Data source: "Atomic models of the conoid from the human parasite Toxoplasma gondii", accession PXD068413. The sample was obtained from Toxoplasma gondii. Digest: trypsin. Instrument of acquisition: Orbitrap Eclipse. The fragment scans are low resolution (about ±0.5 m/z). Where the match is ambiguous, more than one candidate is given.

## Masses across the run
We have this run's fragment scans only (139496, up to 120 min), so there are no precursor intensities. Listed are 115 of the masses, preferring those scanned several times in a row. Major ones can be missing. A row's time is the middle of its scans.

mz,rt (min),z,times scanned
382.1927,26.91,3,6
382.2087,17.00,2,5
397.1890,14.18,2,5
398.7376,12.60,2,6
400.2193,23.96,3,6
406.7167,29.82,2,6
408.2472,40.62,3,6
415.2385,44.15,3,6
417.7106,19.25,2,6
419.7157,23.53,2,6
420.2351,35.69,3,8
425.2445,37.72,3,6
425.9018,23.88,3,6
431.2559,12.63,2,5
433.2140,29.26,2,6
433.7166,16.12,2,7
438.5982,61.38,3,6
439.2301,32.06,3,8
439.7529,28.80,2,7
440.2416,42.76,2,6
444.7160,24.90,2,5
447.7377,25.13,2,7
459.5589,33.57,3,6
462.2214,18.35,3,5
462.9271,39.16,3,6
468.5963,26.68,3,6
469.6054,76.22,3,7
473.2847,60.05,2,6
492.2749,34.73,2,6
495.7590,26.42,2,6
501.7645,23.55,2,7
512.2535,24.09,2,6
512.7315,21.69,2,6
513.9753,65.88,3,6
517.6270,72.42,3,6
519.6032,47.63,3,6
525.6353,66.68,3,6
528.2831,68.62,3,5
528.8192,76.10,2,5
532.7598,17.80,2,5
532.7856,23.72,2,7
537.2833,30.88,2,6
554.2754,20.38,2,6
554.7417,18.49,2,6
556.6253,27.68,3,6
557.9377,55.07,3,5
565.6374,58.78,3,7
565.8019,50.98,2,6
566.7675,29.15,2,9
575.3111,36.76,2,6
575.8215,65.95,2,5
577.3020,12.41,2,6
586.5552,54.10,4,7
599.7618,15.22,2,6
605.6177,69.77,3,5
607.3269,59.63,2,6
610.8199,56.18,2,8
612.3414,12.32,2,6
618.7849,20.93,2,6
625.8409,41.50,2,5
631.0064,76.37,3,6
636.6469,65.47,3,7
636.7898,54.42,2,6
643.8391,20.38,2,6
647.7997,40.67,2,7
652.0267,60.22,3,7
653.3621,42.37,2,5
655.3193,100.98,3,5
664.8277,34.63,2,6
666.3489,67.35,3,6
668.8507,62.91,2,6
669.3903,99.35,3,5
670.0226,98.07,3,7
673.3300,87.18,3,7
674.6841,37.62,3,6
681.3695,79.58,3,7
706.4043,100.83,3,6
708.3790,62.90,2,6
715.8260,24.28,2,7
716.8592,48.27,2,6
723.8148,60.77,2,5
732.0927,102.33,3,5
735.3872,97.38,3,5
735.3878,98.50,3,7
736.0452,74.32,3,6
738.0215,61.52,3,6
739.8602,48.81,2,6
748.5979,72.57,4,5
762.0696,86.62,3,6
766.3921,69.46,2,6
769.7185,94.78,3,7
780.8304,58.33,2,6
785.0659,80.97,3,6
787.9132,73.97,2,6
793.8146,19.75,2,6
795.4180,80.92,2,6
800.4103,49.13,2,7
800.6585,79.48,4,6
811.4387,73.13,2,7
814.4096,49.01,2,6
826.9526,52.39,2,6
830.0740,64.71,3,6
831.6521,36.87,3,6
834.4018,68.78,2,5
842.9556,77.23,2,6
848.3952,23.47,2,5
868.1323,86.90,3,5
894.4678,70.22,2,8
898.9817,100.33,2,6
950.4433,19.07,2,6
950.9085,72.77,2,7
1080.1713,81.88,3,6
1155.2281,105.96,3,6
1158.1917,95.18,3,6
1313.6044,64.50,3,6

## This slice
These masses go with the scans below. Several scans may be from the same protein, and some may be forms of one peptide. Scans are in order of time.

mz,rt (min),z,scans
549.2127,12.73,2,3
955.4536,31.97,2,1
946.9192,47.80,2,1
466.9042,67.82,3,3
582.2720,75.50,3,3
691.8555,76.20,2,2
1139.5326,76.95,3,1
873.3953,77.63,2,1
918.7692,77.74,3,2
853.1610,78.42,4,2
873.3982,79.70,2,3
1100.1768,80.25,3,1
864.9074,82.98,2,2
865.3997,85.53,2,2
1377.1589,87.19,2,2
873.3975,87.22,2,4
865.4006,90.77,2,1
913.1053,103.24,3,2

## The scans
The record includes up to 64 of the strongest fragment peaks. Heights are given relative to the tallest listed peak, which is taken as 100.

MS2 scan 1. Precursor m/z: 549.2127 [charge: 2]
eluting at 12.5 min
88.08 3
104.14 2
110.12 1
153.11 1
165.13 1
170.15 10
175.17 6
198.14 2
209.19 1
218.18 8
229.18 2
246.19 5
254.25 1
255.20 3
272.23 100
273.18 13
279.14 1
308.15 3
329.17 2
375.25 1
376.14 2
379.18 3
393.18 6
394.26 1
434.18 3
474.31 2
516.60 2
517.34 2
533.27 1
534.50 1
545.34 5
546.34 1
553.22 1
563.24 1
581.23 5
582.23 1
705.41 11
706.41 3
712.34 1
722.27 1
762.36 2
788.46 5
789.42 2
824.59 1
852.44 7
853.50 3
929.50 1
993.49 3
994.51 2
Labelled peaks: {"y1 +R": 175.17, "y2 +P": 272.23, "y4 +SD": 474.31, "y5 +A": 545.34, "y6 +C(+57.02)": 705.41, "y7 +M(+15.99)": 852.44, "b2 +NM": 246.19, "b3 +M(+15.99)": 393.18, "b4 +C(+57.02)": 553.22, "y2-NH3": 255.20, "a2": 218.18, "imm M": 104.14, "b3 iso1": 394.26, "y5 iso1": 546.34, "y6 iso1": 706.41, "y7 iso1": 853.50}
Top hit: NMM(+15.99)C(+57.02)ASDPR
Reliability: 99%
Protein: Tubulin beta chain (P10878)

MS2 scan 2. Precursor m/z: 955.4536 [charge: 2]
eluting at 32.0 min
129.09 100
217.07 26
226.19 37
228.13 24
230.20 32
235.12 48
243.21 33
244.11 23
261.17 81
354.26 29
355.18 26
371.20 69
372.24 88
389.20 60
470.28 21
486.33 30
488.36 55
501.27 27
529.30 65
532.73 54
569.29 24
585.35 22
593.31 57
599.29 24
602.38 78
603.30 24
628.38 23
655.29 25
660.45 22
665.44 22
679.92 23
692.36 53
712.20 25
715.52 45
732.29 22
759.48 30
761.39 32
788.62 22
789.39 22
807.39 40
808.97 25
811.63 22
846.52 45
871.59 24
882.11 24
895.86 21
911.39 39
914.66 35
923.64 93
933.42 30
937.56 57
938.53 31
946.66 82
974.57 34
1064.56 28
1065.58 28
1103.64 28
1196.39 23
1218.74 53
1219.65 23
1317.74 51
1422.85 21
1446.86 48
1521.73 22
Labelled peaks: {"y2 +NK": 261.17, "y3 +Q": 389.20, "y4 +V": 488.36, "y5 +N": 602.38, "y6 +L": 715.52, "y7 +M": 846.52, "y8 +Q": 974.57, "y9 +E": 1103.64, "y10 +D": 1218.74, "y11 +V": 1317.74, "y12 +E": 1446.86, "y15^2+ +STK": 882.11, "b2 +M(+15.99)S": 235.12, "b5 +TKE": 593.31, "b6 +V": 692.36, "b7 +D": 807.39, "b9 +EQ": 1064.56, "b13": 1521.73, "b13^2+": 761.39, "y1-H2O": 129.09, "y2-H2O": 243.21, "y3-H2O": 371.20, "y3-NH3": 372.24, "y4-H2O": 470.28, "y5-NH3": 585.35, "b2-H2O": 217.07, "b7-H2O": 789.39, "precursor-H2O^2+": 946.66, "y5 iso1": 603.30, "y10 iso1": 1219.65}
Top hit: M(+15.99)STKEVDEQMLNVQNK
Reliability: 99%
Protein: Tubulin beta chain (P10878)

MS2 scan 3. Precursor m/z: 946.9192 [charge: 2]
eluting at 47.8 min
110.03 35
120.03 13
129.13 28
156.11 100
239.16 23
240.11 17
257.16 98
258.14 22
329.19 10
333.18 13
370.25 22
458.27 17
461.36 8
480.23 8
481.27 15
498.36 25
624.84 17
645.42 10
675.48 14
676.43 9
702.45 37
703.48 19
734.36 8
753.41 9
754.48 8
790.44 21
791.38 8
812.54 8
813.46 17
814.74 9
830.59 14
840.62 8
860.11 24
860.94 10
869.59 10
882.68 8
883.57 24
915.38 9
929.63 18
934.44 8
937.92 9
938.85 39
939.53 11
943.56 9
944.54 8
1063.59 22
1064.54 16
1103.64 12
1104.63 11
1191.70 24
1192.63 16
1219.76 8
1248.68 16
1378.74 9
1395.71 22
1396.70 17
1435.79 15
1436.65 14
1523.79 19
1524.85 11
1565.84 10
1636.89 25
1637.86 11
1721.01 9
Labelled peaks: {"y1 +H": 156.11, "y2 +T": 257.16, "y3 +I": 370.25, "y5 +FQ": 645.42, "y6 +G": 702.45, "y7 +Q": 830.59, "y8 +L": 943.56, "y9 +C(+57.02)": 1103.64, "y11 +C(+57.02)D": 1378.74, "y12 +G": 1435.79, "b3 +KEA": 329.19, "b4 +E": 458.27, "b6 +GC(+57.02)": 675.48, "b7 +D": 790.44, "b9 +C(+57.02)L": 1063.59, "b10 +Q": 1191.70, "b11 +G": 1248.68, "b11^2+": 624.84, "b12 +F": 1395.71, "b13 +Q": 1523.79, "b14 +I": 1636.89, "b15^2+ +T": 869.59, "y2-H2O": 239.16, "y4-NH3": 481.27, "y7-H2O": 812.54, "y7-NH3": 813.46, "y4 or b5-NH3": 498.36, "precursor-H2O^2+": 937.92, "precursor-NH3^2+": 938.85, "imm H": 110.03, "imm F": 120.03, "y6 iso1": 703.48, "b7 iso1": 791.38, "b9 iso1": 1064.54, "y9 iso1": 1104.63, "b10 iso1": 1192.63, "b12 iso1": 1396.70, "y12 iso1": 1436.65, "b13 iso1": 1524.85, "b14 iso1": 1637.86}
Top hit: KEAEGC(+57.02)DC(+57.02)LQGFQITH
Reliability: 99%
Protein: Tubulin beta chain (P10878)

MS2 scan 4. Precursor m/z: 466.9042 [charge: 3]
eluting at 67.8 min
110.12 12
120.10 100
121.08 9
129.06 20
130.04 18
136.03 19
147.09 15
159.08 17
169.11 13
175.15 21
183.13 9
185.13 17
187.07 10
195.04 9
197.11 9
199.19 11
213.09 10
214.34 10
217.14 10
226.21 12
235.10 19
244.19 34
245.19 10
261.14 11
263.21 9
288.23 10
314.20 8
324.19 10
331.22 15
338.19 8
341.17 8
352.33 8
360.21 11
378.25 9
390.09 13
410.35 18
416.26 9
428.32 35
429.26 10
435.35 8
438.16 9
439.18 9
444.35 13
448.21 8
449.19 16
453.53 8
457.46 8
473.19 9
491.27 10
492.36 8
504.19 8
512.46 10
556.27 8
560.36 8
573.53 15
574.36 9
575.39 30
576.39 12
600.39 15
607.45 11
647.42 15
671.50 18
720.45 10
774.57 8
Labelled peaks: {"y1 +K": 147.09, "y2 +P": 244.19, "y3 +S": 331.22, "y4 +P": 428.32, "y5 +F": 575.39, "y6^2+ +V": 338.19, "b2 +IM(+15.99)": 261.14, "b3 +E": 390.09, "b4 +T": 491.27, "y2-H2O": 226.21, "y3-NH3": 314.20, "b4-H2O": 473.19, "imm F": 120.10, "y4 iso1": 429.26, "y5 iso1": 576.39}
Top hit: IM(+15.99)ETFSVFPSPK
Reliability: 99%
Protein: Tubulin beta chain (P10878)

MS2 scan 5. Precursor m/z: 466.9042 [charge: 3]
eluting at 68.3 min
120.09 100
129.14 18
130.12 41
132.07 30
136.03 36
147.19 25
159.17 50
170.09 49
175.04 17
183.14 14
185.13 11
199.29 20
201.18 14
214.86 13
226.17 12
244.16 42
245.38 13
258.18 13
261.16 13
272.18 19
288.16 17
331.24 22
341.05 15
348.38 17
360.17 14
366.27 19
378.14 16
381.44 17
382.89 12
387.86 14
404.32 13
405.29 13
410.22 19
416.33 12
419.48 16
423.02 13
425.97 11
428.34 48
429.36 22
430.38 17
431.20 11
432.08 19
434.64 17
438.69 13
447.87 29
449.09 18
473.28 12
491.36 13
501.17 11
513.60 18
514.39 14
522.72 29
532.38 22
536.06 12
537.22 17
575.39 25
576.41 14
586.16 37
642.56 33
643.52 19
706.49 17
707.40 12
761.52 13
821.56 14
Same precursor as scan 4 and at about the same time. The peaks in common include scan 4's b2, b4, y1, y2, y3, y4 and y5.
Labelled peaks: {"y1 +K": 147.19, "y2 +P": 244.16, "y3 +S": 331.24, "y4 +P": 428.34, "y4^2+": 214.86, "y5 +F": 575.39, "y7 +SV": 761.52, "y7^2+": 381.44, "b2 +IM(+15.99)": 261.16, "b4 +ET": 491.36, "y1-H2O": 129.14, "y1-NH3": 130.12, "y2-H2O": 226.17, "b4-H2O": 473.28, "imm F": 120.09}
Top hit: IM(+15.99)ETFSVFPSPK
Reliability: 99%
Protein: Tubulin beta chain (P10878)

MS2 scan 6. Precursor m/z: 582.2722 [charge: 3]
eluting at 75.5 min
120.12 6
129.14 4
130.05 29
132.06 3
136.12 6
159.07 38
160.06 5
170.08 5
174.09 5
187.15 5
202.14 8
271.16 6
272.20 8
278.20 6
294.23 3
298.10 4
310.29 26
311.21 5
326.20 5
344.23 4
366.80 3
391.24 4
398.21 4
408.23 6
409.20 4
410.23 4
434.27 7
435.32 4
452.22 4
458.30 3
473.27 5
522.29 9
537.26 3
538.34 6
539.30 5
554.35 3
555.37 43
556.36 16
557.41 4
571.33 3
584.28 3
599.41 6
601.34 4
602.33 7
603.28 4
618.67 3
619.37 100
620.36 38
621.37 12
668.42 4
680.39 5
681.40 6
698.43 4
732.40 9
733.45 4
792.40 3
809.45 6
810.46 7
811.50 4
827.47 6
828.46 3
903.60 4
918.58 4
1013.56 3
Labelled peaks: {"y2 +M(+15.99)K": 294.23, "y3 +N": 408.23, "y4 +N": 522.29, "y5 +P": 619.37, "y5^2+": 310.29, "y6 +I": 732.40, "y7 +W": 918.58, "b2 +NS": 202.14, "b4 +SY": 452.22, "b5 +F": 599.41, "b6 +V": 698.43, "b7 +E": 827.47, "b8 +W": 1013.56, "y1-H2O": 129.14, "y1-NH3": 130.05, "y3-NH3": 391.24, "y5-H2O": 601.34, "y5-NH3": 602.33, "b3-H2O": 271.16, "b3-NH3": 272.20, "b6-H2O": 680.39, "imm F": 120.12, "imm Y": 136.12, "imm W": 159.07, "y5-NH3 iso1": 603.28, "y5 iso1": 620.36, "y6 iso1": 733.45, "b7 iso1": 828.46}
Top hit: NSSYFVEWIPNNM(+15.99)K
Reliability: 99%
Protein: Tubulin beta chain (P10878)

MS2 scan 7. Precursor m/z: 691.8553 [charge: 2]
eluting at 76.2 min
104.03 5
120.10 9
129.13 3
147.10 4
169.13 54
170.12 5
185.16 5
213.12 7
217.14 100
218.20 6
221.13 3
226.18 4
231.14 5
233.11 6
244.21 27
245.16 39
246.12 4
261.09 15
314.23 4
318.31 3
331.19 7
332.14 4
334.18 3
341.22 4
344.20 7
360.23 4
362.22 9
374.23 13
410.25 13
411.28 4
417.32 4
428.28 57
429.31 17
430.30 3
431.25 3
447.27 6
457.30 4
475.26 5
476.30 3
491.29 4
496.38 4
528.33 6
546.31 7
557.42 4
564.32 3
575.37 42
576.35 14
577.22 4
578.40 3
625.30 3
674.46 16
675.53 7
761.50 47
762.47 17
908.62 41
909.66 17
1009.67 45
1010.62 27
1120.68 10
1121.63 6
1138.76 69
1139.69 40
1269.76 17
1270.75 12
Relative to scan 4, this peptide measures about 15.99 Da lighter. The peaks in common include scan 4's y1, y2, y3, y4 and y5. Shifted by that mass: that scan's b2 to 245.16, b3 to 374.23, b4 to 475.26.
Labelled peaks: {"y1 +K": 147.10, "y2 +P": 244.21, "y3 +S": 331.19, "y4 +P": 428.28, "y5 +F": 575.37, "y6 +V": 674.46, "y7 +S": 761.50, "y8 +F": 908.62, "y9 +T": 1009.67, "y10 +E": 1138.76, "y11 +M": 1269.76, "b2 +IM": 245.16, "b3 +E": 374.23, "b4 +T": 475.26, "y1-H2O": 129.13, "y2-H2O": 226.18, "y3-NH3": 314.23, "y4-H2O": 410.25, "y5-H2O": 557.42, "y9-H2O^2+": 496.38, "y10-H2O": 1120.68, "b4-H2O": 457.30, "a2": 217.14, "a4": 447.27, "imm M": 104.03, "imm F": 120.10, "y4 iso1": 429.31, "y5 iso1": 576.35, "y6 iso1": 675.53, "y7 iso1": 762.47, "y8 iso1": 909.66, "y9 iso1": 1010.62, "y11 iso1": 1270.75}
Top hit: IMETFSVFPSPK
Reliability: 99%
Protein: Tubulin beta chain (P10878)

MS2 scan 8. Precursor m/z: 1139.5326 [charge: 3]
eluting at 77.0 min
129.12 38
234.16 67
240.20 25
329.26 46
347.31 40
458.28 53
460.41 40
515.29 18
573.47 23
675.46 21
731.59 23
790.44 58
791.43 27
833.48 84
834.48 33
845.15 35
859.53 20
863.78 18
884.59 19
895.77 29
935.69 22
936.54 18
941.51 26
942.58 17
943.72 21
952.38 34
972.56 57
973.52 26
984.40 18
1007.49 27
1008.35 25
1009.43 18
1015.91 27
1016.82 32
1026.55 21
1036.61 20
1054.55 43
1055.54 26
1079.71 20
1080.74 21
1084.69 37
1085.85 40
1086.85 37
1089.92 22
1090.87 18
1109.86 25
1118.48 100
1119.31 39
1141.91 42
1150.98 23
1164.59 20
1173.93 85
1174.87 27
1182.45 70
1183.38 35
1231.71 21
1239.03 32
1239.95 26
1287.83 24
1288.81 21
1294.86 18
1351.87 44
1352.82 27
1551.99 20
Compared with scan 3, this peptide measures about 1523.75 Da heavier. Recurring here: scan 3's b3, b4, b6 and b7.
Labelled peaks: {"y2 +SK": 234.16, "y3 +I": 347.31, "y4 +L": 460.41, "y5 +L": 573.47, "y7 +GT": 731.59, "y9 +GM(+15.99)": 935.69, "y11 +GS": 1079.71, "y14 +GGT": 1294.86, "y15 +G": 1351.87, "y17 +SL": 1551.99, "y18^2+ +H": 845.15, "y19^2+ +T": 895.77, "y20^2+ +I": 952.38, "y21^2+ +Q": 1015.91, "y22^2+ +F": 1089.92, "y23^2+ +G": 1118.48, "y25^2+ +LQ": 1239.03, "b3 +KEA": 329.26, "b4 +E": 458.28, "b5 +G": 515.29, "b6 +C(+57.02)": 675.46, "b7 +D": 790.44, "b8 +C(+47.98)": 941.51, "b9 +L": 1054.55, "y1-H2O": 129.12, "y22-H2O^2+": 1080.74, "b2-H2O": 240.20, "b10-H2O": 1164.59, "a9": 1026.55, "b10 or y24^2+": 1182.45, "b7 iso1": 791.43, "b8 iso1": 942.58, "b9 iso1": 1055.54, "y15 iso1": 1352.82}
Top hit: KEAEGC(+57.02)DC(+47.98)LQGFQITHSLGGGTGSGM(+15.99)GTLLISK
Reliability: 90%
Protein: Tubulin beta chain (P10878)

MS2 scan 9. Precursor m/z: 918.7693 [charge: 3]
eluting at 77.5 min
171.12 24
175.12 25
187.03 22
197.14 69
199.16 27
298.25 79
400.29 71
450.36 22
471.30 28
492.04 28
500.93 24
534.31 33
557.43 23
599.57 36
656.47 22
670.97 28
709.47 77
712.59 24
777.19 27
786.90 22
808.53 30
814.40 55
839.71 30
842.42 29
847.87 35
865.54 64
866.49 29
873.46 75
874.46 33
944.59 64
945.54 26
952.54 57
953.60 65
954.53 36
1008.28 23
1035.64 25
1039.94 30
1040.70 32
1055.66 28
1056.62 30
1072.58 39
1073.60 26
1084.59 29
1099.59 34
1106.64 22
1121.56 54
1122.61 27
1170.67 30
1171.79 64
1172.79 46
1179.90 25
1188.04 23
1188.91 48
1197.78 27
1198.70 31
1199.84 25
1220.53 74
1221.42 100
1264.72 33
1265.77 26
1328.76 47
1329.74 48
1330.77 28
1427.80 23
Labelled peaks: {"y1 +R": 175.12, "y5": 709.47, "y6 +V": 808.53, "y7 +G": 865.54, "y8 +S": 952.54, "y9 +M(+15.99)": 1099.59, "y10 +A": 1170.67, "y12 +SA": 1328.76, "y13 +V": 1427.80, "y15^2+ +HL": 839.71, "y17^2+ +LN(+0.98)": 953.60, "y19^2+ +GD": 1039.94, "y21^2+ +TY": 1171.79, "y22^2+ +P": 1220.53, "y23^3+ +T": 847.87, "b3-H2O": 298.25, "b9-H2O or y17-H2O^2+": 944.59, "y7 iso1": 866.49, "y12 iso1": 1329.74}
Top hit: LTTPTYGDLN(+0.98)HLVSAAM(+15.99)SGVTC(+57.02)C(+57.02)LR
Reliability: 90%
Protein: Tubulin beta chain (P10878)

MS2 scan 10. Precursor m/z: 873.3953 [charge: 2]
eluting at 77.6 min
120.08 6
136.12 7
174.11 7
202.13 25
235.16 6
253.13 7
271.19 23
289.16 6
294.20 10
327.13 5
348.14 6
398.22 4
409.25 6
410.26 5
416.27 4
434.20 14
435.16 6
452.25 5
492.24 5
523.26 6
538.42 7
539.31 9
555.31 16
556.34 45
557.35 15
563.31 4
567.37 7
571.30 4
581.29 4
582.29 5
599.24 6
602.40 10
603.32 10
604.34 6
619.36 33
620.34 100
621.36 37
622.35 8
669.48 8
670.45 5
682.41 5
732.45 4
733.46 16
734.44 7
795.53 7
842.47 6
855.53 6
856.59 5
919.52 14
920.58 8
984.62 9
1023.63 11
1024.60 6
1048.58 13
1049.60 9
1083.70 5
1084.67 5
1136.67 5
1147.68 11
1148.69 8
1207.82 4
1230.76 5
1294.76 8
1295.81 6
Relative to scan 6, this peptide measures about 0.98 Da heavier. The peaks in common include that scan's b2, b4, b5 and y2.
Labelled peaks: {"y2 +M(+15.99)K": 294.20, "y3 +N(+0.98)": 409.25, "y4 +N": 523.26, "y5 +P": 620.34, "y6 +I": 733.46, "y7 +W": 919.52, "y8 +E": 1048.58, "y9 +V": 1147.68, "y10 +F": 1294.76, "b2 +NS": 202.13, "b3 +S": 289.16, "b4 +Y": 452.25, "b5 +F": 599.24, "y5-H2O": 602.40, "b3-H2O": 271.19, "b4-H2O": 434.20, "b5-H2O": 581.29, "b5-NH3": 582.29, "a2": 174.11, "a5": 571.30, "imm F": 120.08, "imm Y": 136.12, "y5 iso1": 621.36, "y6 iso1": 734.44, "y7 iso1": 920.58, "y8 iso1": 1049.60, "y9 iso1": 1148.69, "y10 iso1": 1295.81}
Top hit: NSSYFVEWIPNN(+0.98)M(+15.99)K
Reliability: 90%
Close rivals: NSSYFVEWIPN(+0.98)NM(+15.99)K, probability 10%
Protein: Tubulin beta chain (P10878)

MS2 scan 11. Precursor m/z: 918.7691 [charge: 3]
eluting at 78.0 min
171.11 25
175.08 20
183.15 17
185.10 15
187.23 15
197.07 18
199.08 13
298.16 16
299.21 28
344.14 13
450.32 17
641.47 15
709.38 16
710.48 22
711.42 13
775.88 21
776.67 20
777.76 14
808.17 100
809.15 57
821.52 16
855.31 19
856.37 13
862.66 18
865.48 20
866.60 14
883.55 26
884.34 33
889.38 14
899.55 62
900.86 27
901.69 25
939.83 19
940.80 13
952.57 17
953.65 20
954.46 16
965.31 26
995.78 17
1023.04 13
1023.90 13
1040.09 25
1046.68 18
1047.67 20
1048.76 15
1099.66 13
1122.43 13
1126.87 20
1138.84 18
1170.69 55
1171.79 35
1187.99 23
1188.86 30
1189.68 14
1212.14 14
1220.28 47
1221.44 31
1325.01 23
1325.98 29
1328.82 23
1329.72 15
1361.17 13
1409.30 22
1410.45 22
The same precursor as scan 9. The peaks in common include that scan's y5, y7, y8, y9, y10, y12, y17^2+ and y22^2+.
Labelled peaks: {"y1 +R": 175.08, "y5": 709.38, "y7 +GV": 865.48, "y8 +S": 952.57, "y9 +M(+15.99)": 1099.66, "y10 +A": 1170.69, "y12 +SA": 1328.82, "y17^2+": 953.65, "y22^2+": 1220.28, "b19-H2O^2+": 965.31, "a2": 187.23, "a8": 821.52, "y22-H2O^3+ or y6": 808.17, "y7 iso1": 866.60, "y12 iso1": 1329.72}
Top hit: LTTPTYGDLN(+0.98)HLVSAAM(+15.99)SGVTC(+57.02)C(+57.02)LR
Reliability: 75%
Protein: Tubulin beta chain (P10878), if the peptide is right

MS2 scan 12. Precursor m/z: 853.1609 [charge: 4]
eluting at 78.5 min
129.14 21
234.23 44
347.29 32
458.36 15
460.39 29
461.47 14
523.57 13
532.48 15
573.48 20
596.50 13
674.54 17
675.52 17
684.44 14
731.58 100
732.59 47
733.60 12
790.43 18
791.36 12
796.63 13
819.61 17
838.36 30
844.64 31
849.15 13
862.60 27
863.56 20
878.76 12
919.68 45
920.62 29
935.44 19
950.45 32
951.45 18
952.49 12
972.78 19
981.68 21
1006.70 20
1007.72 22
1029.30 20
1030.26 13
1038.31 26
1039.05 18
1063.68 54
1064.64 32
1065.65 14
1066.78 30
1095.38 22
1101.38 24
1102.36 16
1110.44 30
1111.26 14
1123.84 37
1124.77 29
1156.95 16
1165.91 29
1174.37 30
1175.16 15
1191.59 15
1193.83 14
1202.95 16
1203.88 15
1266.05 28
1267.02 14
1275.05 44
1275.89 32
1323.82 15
Against scan 3, this peptide measures about 1516.79 Da heavier. Shared peaks include scan 3's b4, b7 and b10.
Labelled peaks: {"y2 +SK": 234.23, "y3 +I": 347.29, "y4 +L": 460.39, "y5 +L": 573.48, "y6 +T": 674.54, "y7 +G": 731.58, "y8 +M": 862.60, "y9 +G": 919.68, "y10 +S": 1006.70, "y11 +G": 1063.68, "y23^2+": 1110.44, "b4": 458.36, "b7 +GC(+57.02)D": 790.43, "b8 +C(+57.02)": 950.45, "b10 +LQ": 1191.59, "b10^2+": 596.50, "b17^2+": 981.68, "b18^2+ +L": 1038.31, "b19^2+ +G": 1066.78, "b20^2+ +G": 1095.38, "b21^2+ +G": 1123.84, "b23^2+ +TG": 1202.95, "b25^2+ +SG": 1275.05, "y1-H2O": 129.14, "b23-H2O^2+": 1193.83, "b9^2+ or y11^2+": 532.48, "y24^2+ or b22^2+": 1174.37, "y7 iso1": 732.59, "y9 iso1": 920.62, "b8 iso1": 951.45, "y11 iso1": 1064.64}
Top hit: KEAEGC(+57.02)DC(+57.02)LQGFQITHSLGGGTGSGMGTLLISK
Reliability: 99%
Protein: Tubulin beta chain (P10878)

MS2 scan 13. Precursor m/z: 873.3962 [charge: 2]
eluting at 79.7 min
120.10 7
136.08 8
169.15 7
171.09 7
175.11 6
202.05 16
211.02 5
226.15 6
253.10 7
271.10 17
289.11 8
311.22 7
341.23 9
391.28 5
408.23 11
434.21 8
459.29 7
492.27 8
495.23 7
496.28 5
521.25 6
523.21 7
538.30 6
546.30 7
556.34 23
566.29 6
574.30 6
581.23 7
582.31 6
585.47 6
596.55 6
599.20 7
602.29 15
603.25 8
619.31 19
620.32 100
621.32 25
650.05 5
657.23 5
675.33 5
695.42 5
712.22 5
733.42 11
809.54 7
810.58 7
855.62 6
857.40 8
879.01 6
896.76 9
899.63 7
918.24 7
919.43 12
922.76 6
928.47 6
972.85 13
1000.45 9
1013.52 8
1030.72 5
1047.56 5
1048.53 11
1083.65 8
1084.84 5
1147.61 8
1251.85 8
Same precursor as scan 10, but 2 min later. A modification may sit on another residue here, which would move the fragments between the two sites. Recurring here: scan 10's b3, b5, y4, y5, y6, y7, y8 and y9.
Labelled peaks: {"y3 +NM(+15.99)K": 408.23, "y4 +N(+0.98)": 523.21, "y5 +P": 620.32, "y6 +I": 733.42, "y7 +W": 919.43, "y8 +E": 1048.53, "y9 +V": 1147.61, "y9^2+": 574.30, "b2 +NS": 202.05, "b3 +S": 289.11, "b5 +YF": 599.20, "b8 +VEW": 1013.52, "y3-NH3": 391.28, "y5-H2O": 602.29, "b3-H2O": 271.10, "b4-H2O": 434.21, "b5-H2O": 581.23, "imm F": 120.10, "imm Y": 136.08, "y5 iso1": 621.32}
Top hit: NSSYFVEWIPN(+0.98)NM(+15.99)K
Reliability: 95%
Protein: Tubulin beta chain (P10878)

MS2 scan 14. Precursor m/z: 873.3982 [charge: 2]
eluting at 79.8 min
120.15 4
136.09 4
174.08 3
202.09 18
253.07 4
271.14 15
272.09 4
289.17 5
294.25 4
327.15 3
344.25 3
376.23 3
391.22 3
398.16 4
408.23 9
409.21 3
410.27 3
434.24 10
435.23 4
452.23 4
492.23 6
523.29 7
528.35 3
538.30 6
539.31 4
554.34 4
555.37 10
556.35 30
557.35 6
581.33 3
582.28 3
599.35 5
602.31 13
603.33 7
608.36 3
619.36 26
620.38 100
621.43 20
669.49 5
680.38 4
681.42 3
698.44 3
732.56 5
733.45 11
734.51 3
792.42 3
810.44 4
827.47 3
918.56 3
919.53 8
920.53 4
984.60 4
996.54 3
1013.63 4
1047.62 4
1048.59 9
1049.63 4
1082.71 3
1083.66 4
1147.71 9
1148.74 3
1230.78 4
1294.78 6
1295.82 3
Same precursor as scan 13 and at about the same time. Shared peaks include scan 13's b8, y3, y4, y5, y6, y7, y8 and y9.
Labelled peaks: {"y2 +M(+15.99)K": 294.25, "y3 +N": 408.23, "y4 +N(+0.98)": 523.29, "y5 +P": 620.38, "y6 +I": 733.45, "y7 +W": 919.53, "y8 +E": 1048.59, "y9 +V": 1147.71, "y10 +F": 1294.78, "b2 +NS": 202.09, "b3 +S": 289.17, "b4 +Y": 452.23, "b5 +F": 599.35, "b6 +V": 698.44, "b7 +E": 827.47, "b8 +W": 1013.63, "y3-NH3": 391.22, "y5-H2O": 602.31, "b3-H2O": 271.14, "b4-H2O": 434.24, "b5-H2O": 581.33, "b5-NH3": 582.28, "b6-H2O": 680.38, "b7-NH3": 810.44, "b8-NH3": 996.54, "a2": 174.08, "imm F": 120.15, "imm Y": 136.09, "y3 iso1": 409.21, "y5 iso1": 621.43, "y6 iso1": 734.51, "y7 iso1": 920.53, "y8 iso1": 1049.63, "y9 iso1": 1148.74, "y10 iso1": 1295.82}
Top hit: NSSYFVEWIPN(+0.98)NM(+15.99)K
Reliability: 60%
Close rivals: NSSYFVEWIPNN(+0.98)M(+15.99)K, probability 35%
Protein: Tubulin beta chain (P10878)

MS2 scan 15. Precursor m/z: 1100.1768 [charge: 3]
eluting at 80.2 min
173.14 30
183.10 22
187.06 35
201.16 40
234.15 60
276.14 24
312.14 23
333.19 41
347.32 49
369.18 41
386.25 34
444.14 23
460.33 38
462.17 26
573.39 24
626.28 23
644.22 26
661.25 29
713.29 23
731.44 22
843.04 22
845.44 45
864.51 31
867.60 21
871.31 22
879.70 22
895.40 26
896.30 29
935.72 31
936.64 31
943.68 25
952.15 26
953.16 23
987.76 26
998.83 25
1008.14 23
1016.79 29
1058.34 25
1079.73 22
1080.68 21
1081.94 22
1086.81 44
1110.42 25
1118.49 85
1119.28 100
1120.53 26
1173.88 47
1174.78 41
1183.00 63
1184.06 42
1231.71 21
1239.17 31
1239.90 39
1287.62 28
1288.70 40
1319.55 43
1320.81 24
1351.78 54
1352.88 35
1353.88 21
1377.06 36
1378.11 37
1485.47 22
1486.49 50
Against scan 12, this peptide measures about 111.11 Da lighter. The peaks in common include scan 12's y2, y3, y4, y5 and y7.
Labelled peaks: {"y2 +SK": 234.15, "y3 +I": 347.32, "y4 +L": 460.33, "y5 +L": 573.39, "y7 +GT": 731.44, "y9 +GM(+15.99)": 935.72, "y11 +GS": 1079.73, "y15": 1351.78, "y19^2+": 895.40, "y20^2+ +I": 952.15, "y21^2+ +Q(+0.98)": 1016.79, "y23^2+ +GF": 1118.49, "y25^2+ +LQ": 1239.17, "y26^2+ +C(+57.02)": 1319.55, "y27^2+ +D": 1377.06, "y29^2+ +GC(+57.02)": 1485.47, "b2 +EA": 201.16, "b10": 1120.53, "b2-H2O": 183.10, "b3-H2O": 312.14, "b4-H2O": 369.18, "b6-H2O": 644.22, "a2": 173.14, "y15 iso1": 1352.88}
Top hit: EAEGC(+57.02)DC(+57.02)LQGFQ(+0.98)ITHSLGGGTGSGM(+15.99)GTLLISK
Reliability: 65%
Close rivals: EAEGC(+57.02)DC(+57.02)LQGFQITHSLGGGTGSGM(+15.99)GTLLISK selected as M+1, probability 5%; EAEGC(+57.02)DC(+57.02)LQ(+0.98)GFQITHSLGGGTGSGM(+15.99)GTLLISK, probability 5%
Protein: Tubulin beta chain (P10878), if the peptide is right

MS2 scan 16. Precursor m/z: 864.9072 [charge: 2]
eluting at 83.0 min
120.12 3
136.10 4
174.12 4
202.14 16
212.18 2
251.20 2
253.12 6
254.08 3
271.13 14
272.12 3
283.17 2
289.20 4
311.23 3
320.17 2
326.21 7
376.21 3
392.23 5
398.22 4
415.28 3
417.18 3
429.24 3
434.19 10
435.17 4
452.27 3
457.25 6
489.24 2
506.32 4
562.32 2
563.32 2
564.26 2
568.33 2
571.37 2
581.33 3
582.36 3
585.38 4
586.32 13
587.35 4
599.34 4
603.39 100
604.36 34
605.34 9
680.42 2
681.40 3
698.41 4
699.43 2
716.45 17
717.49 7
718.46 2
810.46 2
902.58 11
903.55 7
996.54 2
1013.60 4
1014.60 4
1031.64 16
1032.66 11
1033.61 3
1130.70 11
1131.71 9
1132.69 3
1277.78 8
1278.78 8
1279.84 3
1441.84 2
Relative to scan 6, the neutral mass is about 15.99 Da lighter. Shared peaks include that scan's b2, b4, b5 and b6. Shifted by that mass: scan 6's y3 to 392.23, y4 to 506.32, y5 to 603.39, y6 to 716.45, y7 to 902.58.
Labelled peaks: {"y3 +NMK": 392.23, "y4 +N": 506.32, "y5 +P": 603.39, "y6 +I": 716.45, "y7 +W": 902.58, "y8 +E": 1031.64, "y9 +V": 1130.70, "y10 +F": 1277.78, "b2 +NS": 202.14, "b3 +S": 289.20, "b4 +Y": 452.27, "b5 +F": 599.34, "b6 +V": 698.41, "y4-NH3": 489.24, "y5-H2O": 585.38, "y5-NH3": 586.32, "b3-H2O": 271.13, "b4-H2O": 434.19, "b5-H2O": 581.33, "b5-NH3": 582.36, "b6-H2O": 680.42, "b6-NH3": 681.40, "b7-NH3": 810.46, "b8-NH3": 996.54, "a2": 174.12, "a5": 571.37, "imm F": 120.12, "imm Y": 136.10, "y5-NH3 iso1": 587.35, "y5 iso1": 604.36, "y6 iso1": 717.49, "y7 iso1": 903.55, "y8 iso1": 1032.66, "y9 iso1": 1131.71, "y10 iso1": 1278.78}
Top hit: NSSYFVEWIPNNMK
Reliability: 99%
Protein: Tubulin beta chain (P10878)

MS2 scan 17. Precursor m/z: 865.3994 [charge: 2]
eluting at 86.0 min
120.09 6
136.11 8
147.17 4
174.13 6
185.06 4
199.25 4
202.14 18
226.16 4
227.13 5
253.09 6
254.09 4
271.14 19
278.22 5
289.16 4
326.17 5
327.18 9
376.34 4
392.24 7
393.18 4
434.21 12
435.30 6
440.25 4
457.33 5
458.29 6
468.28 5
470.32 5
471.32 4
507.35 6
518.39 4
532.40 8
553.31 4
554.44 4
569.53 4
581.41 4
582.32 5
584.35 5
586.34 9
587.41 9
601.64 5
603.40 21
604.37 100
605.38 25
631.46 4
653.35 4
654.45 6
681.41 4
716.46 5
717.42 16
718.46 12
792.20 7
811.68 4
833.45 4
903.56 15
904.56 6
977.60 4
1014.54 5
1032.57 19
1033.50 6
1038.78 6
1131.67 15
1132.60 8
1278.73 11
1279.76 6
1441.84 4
Relative to scan 16, this peptide measures about 0.98 Da heavier. Recurring here: that scan's b2, b3 and y3.
Labelled peaks: {"y1 +K": 147.17, "y2 +M": 278.22, "y3 +N": 392.24, "y4 +N(+0.98)": 507.35, "y5 +P": 604.37, "y6 +I": 717.42, "y7 +W": 903.56, "y8 +E": 1032.57, "y9 +V": 1131.67, "y10 +F": 1278.73, "y11 +Y": 1441.84, "b2 +NS": 202.14, "b3 +S": 289.16, "y5-H2O": 586.34, "y5-NH3": 587.41, "y8-H2O": 1014.54, "b2-NH3": 185.06, "b3-H2O": 271.14, "b4-H2O": 434.21, "b5-H2O": 581.41, "b5-NH3": 582.32, "b6-NH3": 681.41, "a2": 174.13, "imm F": 120.09, "imm Y": 136.11, "y5 iso1": 605.38, "y7 iso1": 904.56, "y8 iso1": 1033.50, "y9 iso1": 1132.60, "y10 iso1": 1279.76}
Top hit: NSSYFVEWIPN(+0.98)NMK
Reliability: 55%
Close rivals: NSSYFVEWIPNN(+0.98)MK, probability 45%
Protein: Tubulin beta chain (P10878)

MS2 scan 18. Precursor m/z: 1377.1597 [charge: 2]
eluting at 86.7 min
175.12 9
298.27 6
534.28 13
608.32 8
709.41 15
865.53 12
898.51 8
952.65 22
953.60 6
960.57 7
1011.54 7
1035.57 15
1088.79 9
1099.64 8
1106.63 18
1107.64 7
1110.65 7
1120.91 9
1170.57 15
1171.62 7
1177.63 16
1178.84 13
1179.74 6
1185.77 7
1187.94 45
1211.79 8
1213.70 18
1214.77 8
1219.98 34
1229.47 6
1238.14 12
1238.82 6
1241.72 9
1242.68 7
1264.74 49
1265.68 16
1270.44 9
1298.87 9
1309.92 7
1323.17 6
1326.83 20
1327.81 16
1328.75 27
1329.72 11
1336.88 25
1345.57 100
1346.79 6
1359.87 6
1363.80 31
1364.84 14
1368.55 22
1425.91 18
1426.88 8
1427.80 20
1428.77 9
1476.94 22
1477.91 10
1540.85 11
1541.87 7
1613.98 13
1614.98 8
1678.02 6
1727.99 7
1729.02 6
Compared with scan 9, the neutral mass is about 0.98 Da lighter. Shared peaks include scan 9's y1, y5, y7, y8, y9, y10, y12 and y13.
Labelled peaks: {"y1 +R": 175.12, "y4 +C(+57.02)C(+57.02)L": 608.32, "y5 +T": 709.41, "y7 +GV": 865.53, "y8 +S": 952.65, "y9 +M(+15.99)": 1099.64, "y10 +A": 1170.57, "y11 +A": 1241.72, "y12 +S": 1328.75, "y13 +V": 1427.80, "y14 +L": 1540.85, "y15 +H": 1678.02, "y20^2+": 1120.91, "y22^2+ +PT": 1219.98, "y23^2+ +T": 1270.44, "b11": 1213.70, "b12 +L": 1326.83, "b13 +V": 1425.91, "b3-H2O": 298.27, "b12-NH3": 1309.92, "a11": 1185.77, "precursor-H2O^2+": 1368.55, "y8 iso1": 953.60, "y10 iso1": 1171.62, "b11 iso1": 1214.77, "y11 iso1": 1242.68, "b12 iso1": 1327.81, "y12 iso1": 1329.72, "b13 iso1": 1426.88, "y13 iso1": 1428.77, "y14 iso1": 1541.87}
Top hit: LTTPTYGDLNHLVSAAM(+15.99)SGVTC(+57.02)C(+57.02)LR
Reliability: 99%
Protein: Tubulin beta chain (P10878)

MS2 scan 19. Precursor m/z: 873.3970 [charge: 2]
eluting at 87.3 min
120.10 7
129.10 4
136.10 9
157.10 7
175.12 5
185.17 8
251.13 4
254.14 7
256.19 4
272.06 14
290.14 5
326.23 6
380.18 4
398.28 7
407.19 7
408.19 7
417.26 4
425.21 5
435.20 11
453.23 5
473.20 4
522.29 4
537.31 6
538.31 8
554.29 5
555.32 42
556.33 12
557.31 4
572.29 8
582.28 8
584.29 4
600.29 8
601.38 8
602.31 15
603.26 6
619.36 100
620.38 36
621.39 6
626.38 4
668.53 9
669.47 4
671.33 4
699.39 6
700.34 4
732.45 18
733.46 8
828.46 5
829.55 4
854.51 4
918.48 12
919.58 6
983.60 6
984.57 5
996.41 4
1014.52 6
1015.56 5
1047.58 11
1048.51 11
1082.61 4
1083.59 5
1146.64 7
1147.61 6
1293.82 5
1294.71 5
Compared with scan 6, this peptide measures about 0.98 Da heavier. The peaks in common include scan 6's y3, y4, y5, y6 and y7.
Labelled peaks: {"y3 +NM(+15.99)K": 408.19, "y4 +N": 522.29, "y5 +P": 619.36, "y6 +I": 732.45, "y7 +W": 918.48, "y8 +E": 1047.58, "y9 +V": 1146.64, "y10 +F": 1293.82, "b3 +N(+0.98)SS": 290.14, "b4 +Y": 453.23, "b5 +F": 600.29, "b6 +V": 699.39, "b7 +E": 828.46, "b8 +W": 1014.52, "y1-H2O": 129.10, "y5-H2O": 601.38, "y5-NH3": 602.31, "b2-H2O": 185.17, "b3-H2O": 272.06, "b4-H2O": 435.20, "b5-H2O": 582.28, "b8-H2O": 996.41, "a2": 175.12, "a4": 425.21, "a5": 572.29, "a6": 671.33, "imm F": 120.10, "imm Y": 136.10, "y5-NH3 iso1": 603.26, "y5 iso1": 620.38, "y6 iso1": 733.46, "y7 iso1": 919.58, "b8 iso1": 1015.56, "y9 iso1": 1147.61}
Top hit: N(+0.98)SSYFVEWIPNNM(+15.99)K
Reliability: 99%
Protein: Tubulin beta chain (P10878)

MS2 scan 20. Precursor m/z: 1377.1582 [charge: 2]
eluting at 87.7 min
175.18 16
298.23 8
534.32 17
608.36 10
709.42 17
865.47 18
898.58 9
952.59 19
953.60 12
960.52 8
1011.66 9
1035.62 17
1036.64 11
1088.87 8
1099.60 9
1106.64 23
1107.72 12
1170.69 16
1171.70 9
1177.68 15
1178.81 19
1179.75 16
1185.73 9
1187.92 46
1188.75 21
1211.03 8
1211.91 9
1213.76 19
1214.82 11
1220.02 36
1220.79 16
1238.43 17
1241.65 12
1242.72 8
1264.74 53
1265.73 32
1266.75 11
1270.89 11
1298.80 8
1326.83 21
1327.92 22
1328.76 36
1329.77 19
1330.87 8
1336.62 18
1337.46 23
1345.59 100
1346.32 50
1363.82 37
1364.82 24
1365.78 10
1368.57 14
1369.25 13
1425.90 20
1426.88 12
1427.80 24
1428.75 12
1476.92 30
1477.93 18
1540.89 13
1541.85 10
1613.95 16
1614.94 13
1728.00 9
The same precursor as scan 18. Shared peaks include scan 18's y8, y9, y10, y11, y12, y13, y14 and y22^2+.
Labelled peaks: {"y1 +R": 175.18, "y4 +C(+57.02)C(+57.02)L": 608.36, "y5 +T": 709.42, "y7 +GV": 865.47, "y8 +S": 952.59, "y9 +M(+15.99)": 1099.60, "y10 +A": 1170.69, "y11 +A": 1241.65, "y12 +S": 1328.76, "y13 +V": 1427.80, "y14 +L": 1540.89, "y22^2+": 1220.02, "b11": 1213.76, "b12 +L": 1326.83, "b13 +V": 1425.90, "b3-H2O": 298.23, "a11": 1185.73, "a12": 1298.80, "precursor-H2O^2+": 1368.57, "y8 iso1": 953.60, "y10 iso1": 1171.70, "b11 iso1": 1214.82, "y11 iso1": 1242.72, "y12 iso1": 1329.77, "b13 iso1": 1426.88, "y13 iso1": 1428.75, "y14 iso1": 1541.85}
Top hit: LTTPTYGDLNHLVSAAM(+15.99)SGVTC(+57.02)C(+57.02)LR
Reliability: 99%
Protein: Tubulin beta chain (P10878)

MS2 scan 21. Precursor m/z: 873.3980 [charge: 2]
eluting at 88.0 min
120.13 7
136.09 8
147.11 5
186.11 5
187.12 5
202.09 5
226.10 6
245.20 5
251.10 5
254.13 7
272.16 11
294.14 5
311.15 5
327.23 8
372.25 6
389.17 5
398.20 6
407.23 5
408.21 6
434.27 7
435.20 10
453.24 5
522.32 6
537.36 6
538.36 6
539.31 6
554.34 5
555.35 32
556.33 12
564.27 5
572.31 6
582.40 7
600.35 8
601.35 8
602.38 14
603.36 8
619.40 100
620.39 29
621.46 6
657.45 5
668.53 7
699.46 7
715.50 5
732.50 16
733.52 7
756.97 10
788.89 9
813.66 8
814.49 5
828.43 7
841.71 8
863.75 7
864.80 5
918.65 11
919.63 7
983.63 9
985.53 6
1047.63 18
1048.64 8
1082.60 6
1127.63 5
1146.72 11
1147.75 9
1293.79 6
The same precursor as scan 19. Shared peaks include scan 19's y3, y4, y5, y6, y7, y8, y9 and y10.
Labelled peaks: {"y1 +K": 147.11, "y2 +M(+15.99)": 294.14, "y3 +N": 408.21, "y4 +N": 522.32, "y5 +P": 619.40, "y6 +I": 732.50, "y7 +W": 918.65, "y8 +E": 1047.63, "y9 +V": 1146.72, "y10 +F": 1293.79, "b4": 453.24, "b5 +F": 600.35, "b6 +V": 699.46, "b7 +E": 828.43, "b9 +WI": 1127.63, "y5-NH3": 602.38, "y6-NH3": 715.50, "b2-NH3": 186.11, "b3-H2O": 272.16, "b4-H2O": 435.20, "b5-H2O": 582.40, "a5": 572.31, "imm F": 120.13, "imm Y": 136.09, "y5 iso1": 620.39, "y6 iso1": 733.52, "y7 iso1": 919.63, "y8 iso1": 1048.64, "y9 iso1": 1147.75}
Top hit: N(+0.98)SSYFVEWIPNNM(+15.99)K
Reliability: 95%
Protein: Tubulin beta chain (P10878)

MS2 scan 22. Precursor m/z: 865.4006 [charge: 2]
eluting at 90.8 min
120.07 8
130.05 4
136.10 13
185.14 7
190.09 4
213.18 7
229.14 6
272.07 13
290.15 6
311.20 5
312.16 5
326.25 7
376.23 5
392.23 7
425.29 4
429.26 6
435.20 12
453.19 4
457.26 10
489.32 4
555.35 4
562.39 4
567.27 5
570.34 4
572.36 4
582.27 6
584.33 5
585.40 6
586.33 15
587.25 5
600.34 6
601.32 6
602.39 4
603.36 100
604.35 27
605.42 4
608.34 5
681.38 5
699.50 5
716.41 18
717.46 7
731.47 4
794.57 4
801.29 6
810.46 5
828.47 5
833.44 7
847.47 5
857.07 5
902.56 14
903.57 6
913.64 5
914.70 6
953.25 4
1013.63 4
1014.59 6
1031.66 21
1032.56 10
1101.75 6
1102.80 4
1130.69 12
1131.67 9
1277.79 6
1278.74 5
Against scan 16, this peptide measures about 0.99 Da heavier. Recurring here: that scan's y3, y5, y6, y7, y8, y9 and y10.
Labelled peaks: {"y3 +NMK": 392.23, "y5 +PN": 603.36, "y6 +I": 716.41, "y7 +W": 902.56, "y8 +E": 1031.66, "y9 +V": 1130.69, "y10 +F": 1277.79, "b3 +N(+0.98)SS": 290.15, "b4 +Y": 453.19, "b5 +F": 600.34, "b7 +VE": 828.47, "y4-NH3": 489.32, "y5-H2O": 585.40, "y5-NH3": 586.33, "y8-H2O": 1013.63, "b2-H2O": 185.14, "b3-H2O": 272.07, "b4-H2O": 435.20, "b5-H2O": 582.27, "b6-H2O": 681.38, "b7-H2O": 810.46, "a4": 425.29, "a5": 572.36, "imm F": 120.07, "imm Y": 136.10, "y5-NH3 iso1": 587.25, "y5 iso1": 604.35, "y6 iso1": 717.46, "y7 iso1": 903.57, "y8 iso1": 1032.56, "y9 iso1": 1131.67, "y10 iso1": 1278.74}
Top hit: N(+0.98)SSYFVEWIPNNMK
Reliability: 99%
Protein: Tubulin beta chain (P10878)

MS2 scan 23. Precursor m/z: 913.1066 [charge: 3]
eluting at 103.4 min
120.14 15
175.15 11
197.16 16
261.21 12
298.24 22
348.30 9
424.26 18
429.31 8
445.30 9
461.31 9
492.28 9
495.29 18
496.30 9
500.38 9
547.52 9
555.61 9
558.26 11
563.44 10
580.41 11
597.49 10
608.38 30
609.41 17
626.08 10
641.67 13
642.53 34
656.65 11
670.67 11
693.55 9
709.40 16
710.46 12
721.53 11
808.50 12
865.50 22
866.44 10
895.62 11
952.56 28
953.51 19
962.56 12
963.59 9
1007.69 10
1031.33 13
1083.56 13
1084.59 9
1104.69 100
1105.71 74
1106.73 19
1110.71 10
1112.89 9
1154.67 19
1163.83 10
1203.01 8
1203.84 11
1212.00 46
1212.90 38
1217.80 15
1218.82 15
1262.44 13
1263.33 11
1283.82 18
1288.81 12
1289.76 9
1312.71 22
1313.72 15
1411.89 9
Compared with scan 20, this peptide measures about 16.00 Da lighter. The peaks in common include scan 20's y1, y4, y5, y7 and y8. Moved by the same mass, divided by the ion's charge: scan 20's y9 to 1083.56, y10 to 1154.67, y12 to 1312.71, y13 to 1411.89, y22^2+ to 1212.00.
Labelled peaks: {"y1 +R": 175.15, "y4 +C(+57.02)C(+57.02)L": 608.38, "y5 +T": 709.40, "y6 +V": 808.50, "y7 +G": 865.50, "y8 +S": 952.56, "y9 +M": 1083.56, "y10 +A": 1154.67, "y12 +SA": 1312.71, "y13 +V": 1411.89, "y19^2+": 1031.33, "y20^2+ +Y": 1112.89, "y22^2+ +PT": 1212.00, "y23^2+ +T": 1262.44, "b9": 962.56, "b2-H2O": 197.16, "b3-H2O": 298.24, "y7 iso1": 866.44, "y8 iso1": 953.51, "b9 iso1": 963.59, "y9 iso1": 1084.59, "y12 iso1": 1313.72}
Top hit: LTTPTYGDLNHLVSAAMSGVTC(+57.02)C(+57.02)LR
Reliability: 99%
Protein: Tubulin beta chain (P10878)

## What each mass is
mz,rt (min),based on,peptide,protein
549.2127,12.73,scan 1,NMM(+15.99)C(+57.02)ASDPR,Tubulin beta chain (P10878)
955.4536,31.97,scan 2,M(+15.99)STKEVDEQMLNVQNK,Tubulin beta chain (P10878)
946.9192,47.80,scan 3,KEAEGC(+57.02)DC(+57.02)LQGFQITH,Tubulin beta chain (P10878)
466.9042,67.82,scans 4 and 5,IM(+15.99)ETFSVFPSPK,Tubulin beta chain (P10878)
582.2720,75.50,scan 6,NSSYFVEWIPNNM(+15.99)K,Tubulin beta chain (P10878)
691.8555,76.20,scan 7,IMETFSVFPSPK,Tubulin beta chain (P10878)
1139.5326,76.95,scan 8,KEAEGC(+57.02)DC(+47.98)LQGFQITHSLGGGTGSGM(+15.99)GTLLISK,Tubulin beta chain (P10878)
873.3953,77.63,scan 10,NSSYFVEWIPNN(+0.98)M(+15.99)K (site uncertain),Tubulin beta chain (P10878)
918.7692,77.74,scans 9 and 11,LTTPTYGDLN(+0.98)HLVSAAM(+15.99)SGVTC(+57.02)C(+57.02)LR,Tubulin beta chain (P10878)
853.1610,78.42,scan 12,KEAEGC(+57.02)DC(+57.02)LQGFQITHSLGGGTGSGMGTLLISK,Tubulin beta chain (P10878)
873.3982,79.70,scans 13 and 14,NSSYFVEWIPN(+0.98)NM(+15.99)K,Tubulin beta chain (P10878)
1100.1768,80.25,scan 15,EAEGC(+57.02)DC(+57.02)LQGFQ(+0.98)ITHSLGGGTGSGM(+15.99)GTLLISK (uncertain),"Tubulin beta chain (P10878), if the peptide is right"
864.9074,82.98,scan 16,NSSYFVEWIPNNMK,Tubulin beta chain (P10878)
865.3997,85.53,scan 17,NSSYFVEWIPN(+0.98)NMK (site uncertain),Tubulin beta chain (P10878)
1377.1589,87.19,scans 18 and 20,LTTPTYGDLNHLVSAAM(+15.99)SGVTC(+57.02)C(+57.02)LR,Tubulin beta chain (P10878)
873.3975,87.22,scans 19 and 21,N(+0.98)SSYFVEWIPNNM(+15.99)K,Tubulin beta chain (P10878)
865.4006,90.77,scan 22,N(+0.98)SSYFVEWIPNNMK,Tubulin beta chain (P10878)
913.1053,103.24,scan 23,LTTPTYGDLNHLVSAAMSGVTC(+57.02)C(+57.02)LR,Tubulin beta chain (P10878)

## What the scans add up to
- Scans 1, 2, 3, 4, 5, 6, 7, 8, 9, 10, 12, 13, 14, 16, 17, 18, 19, 20, 21, 22 and 23: 7 peptides of Tubulin beta chain (P10878). These scans cover residues 122-154, 163-174, 217-241, 298-306 and 321-350 of its 449 residues. Scans 11 and 15 may belong here too.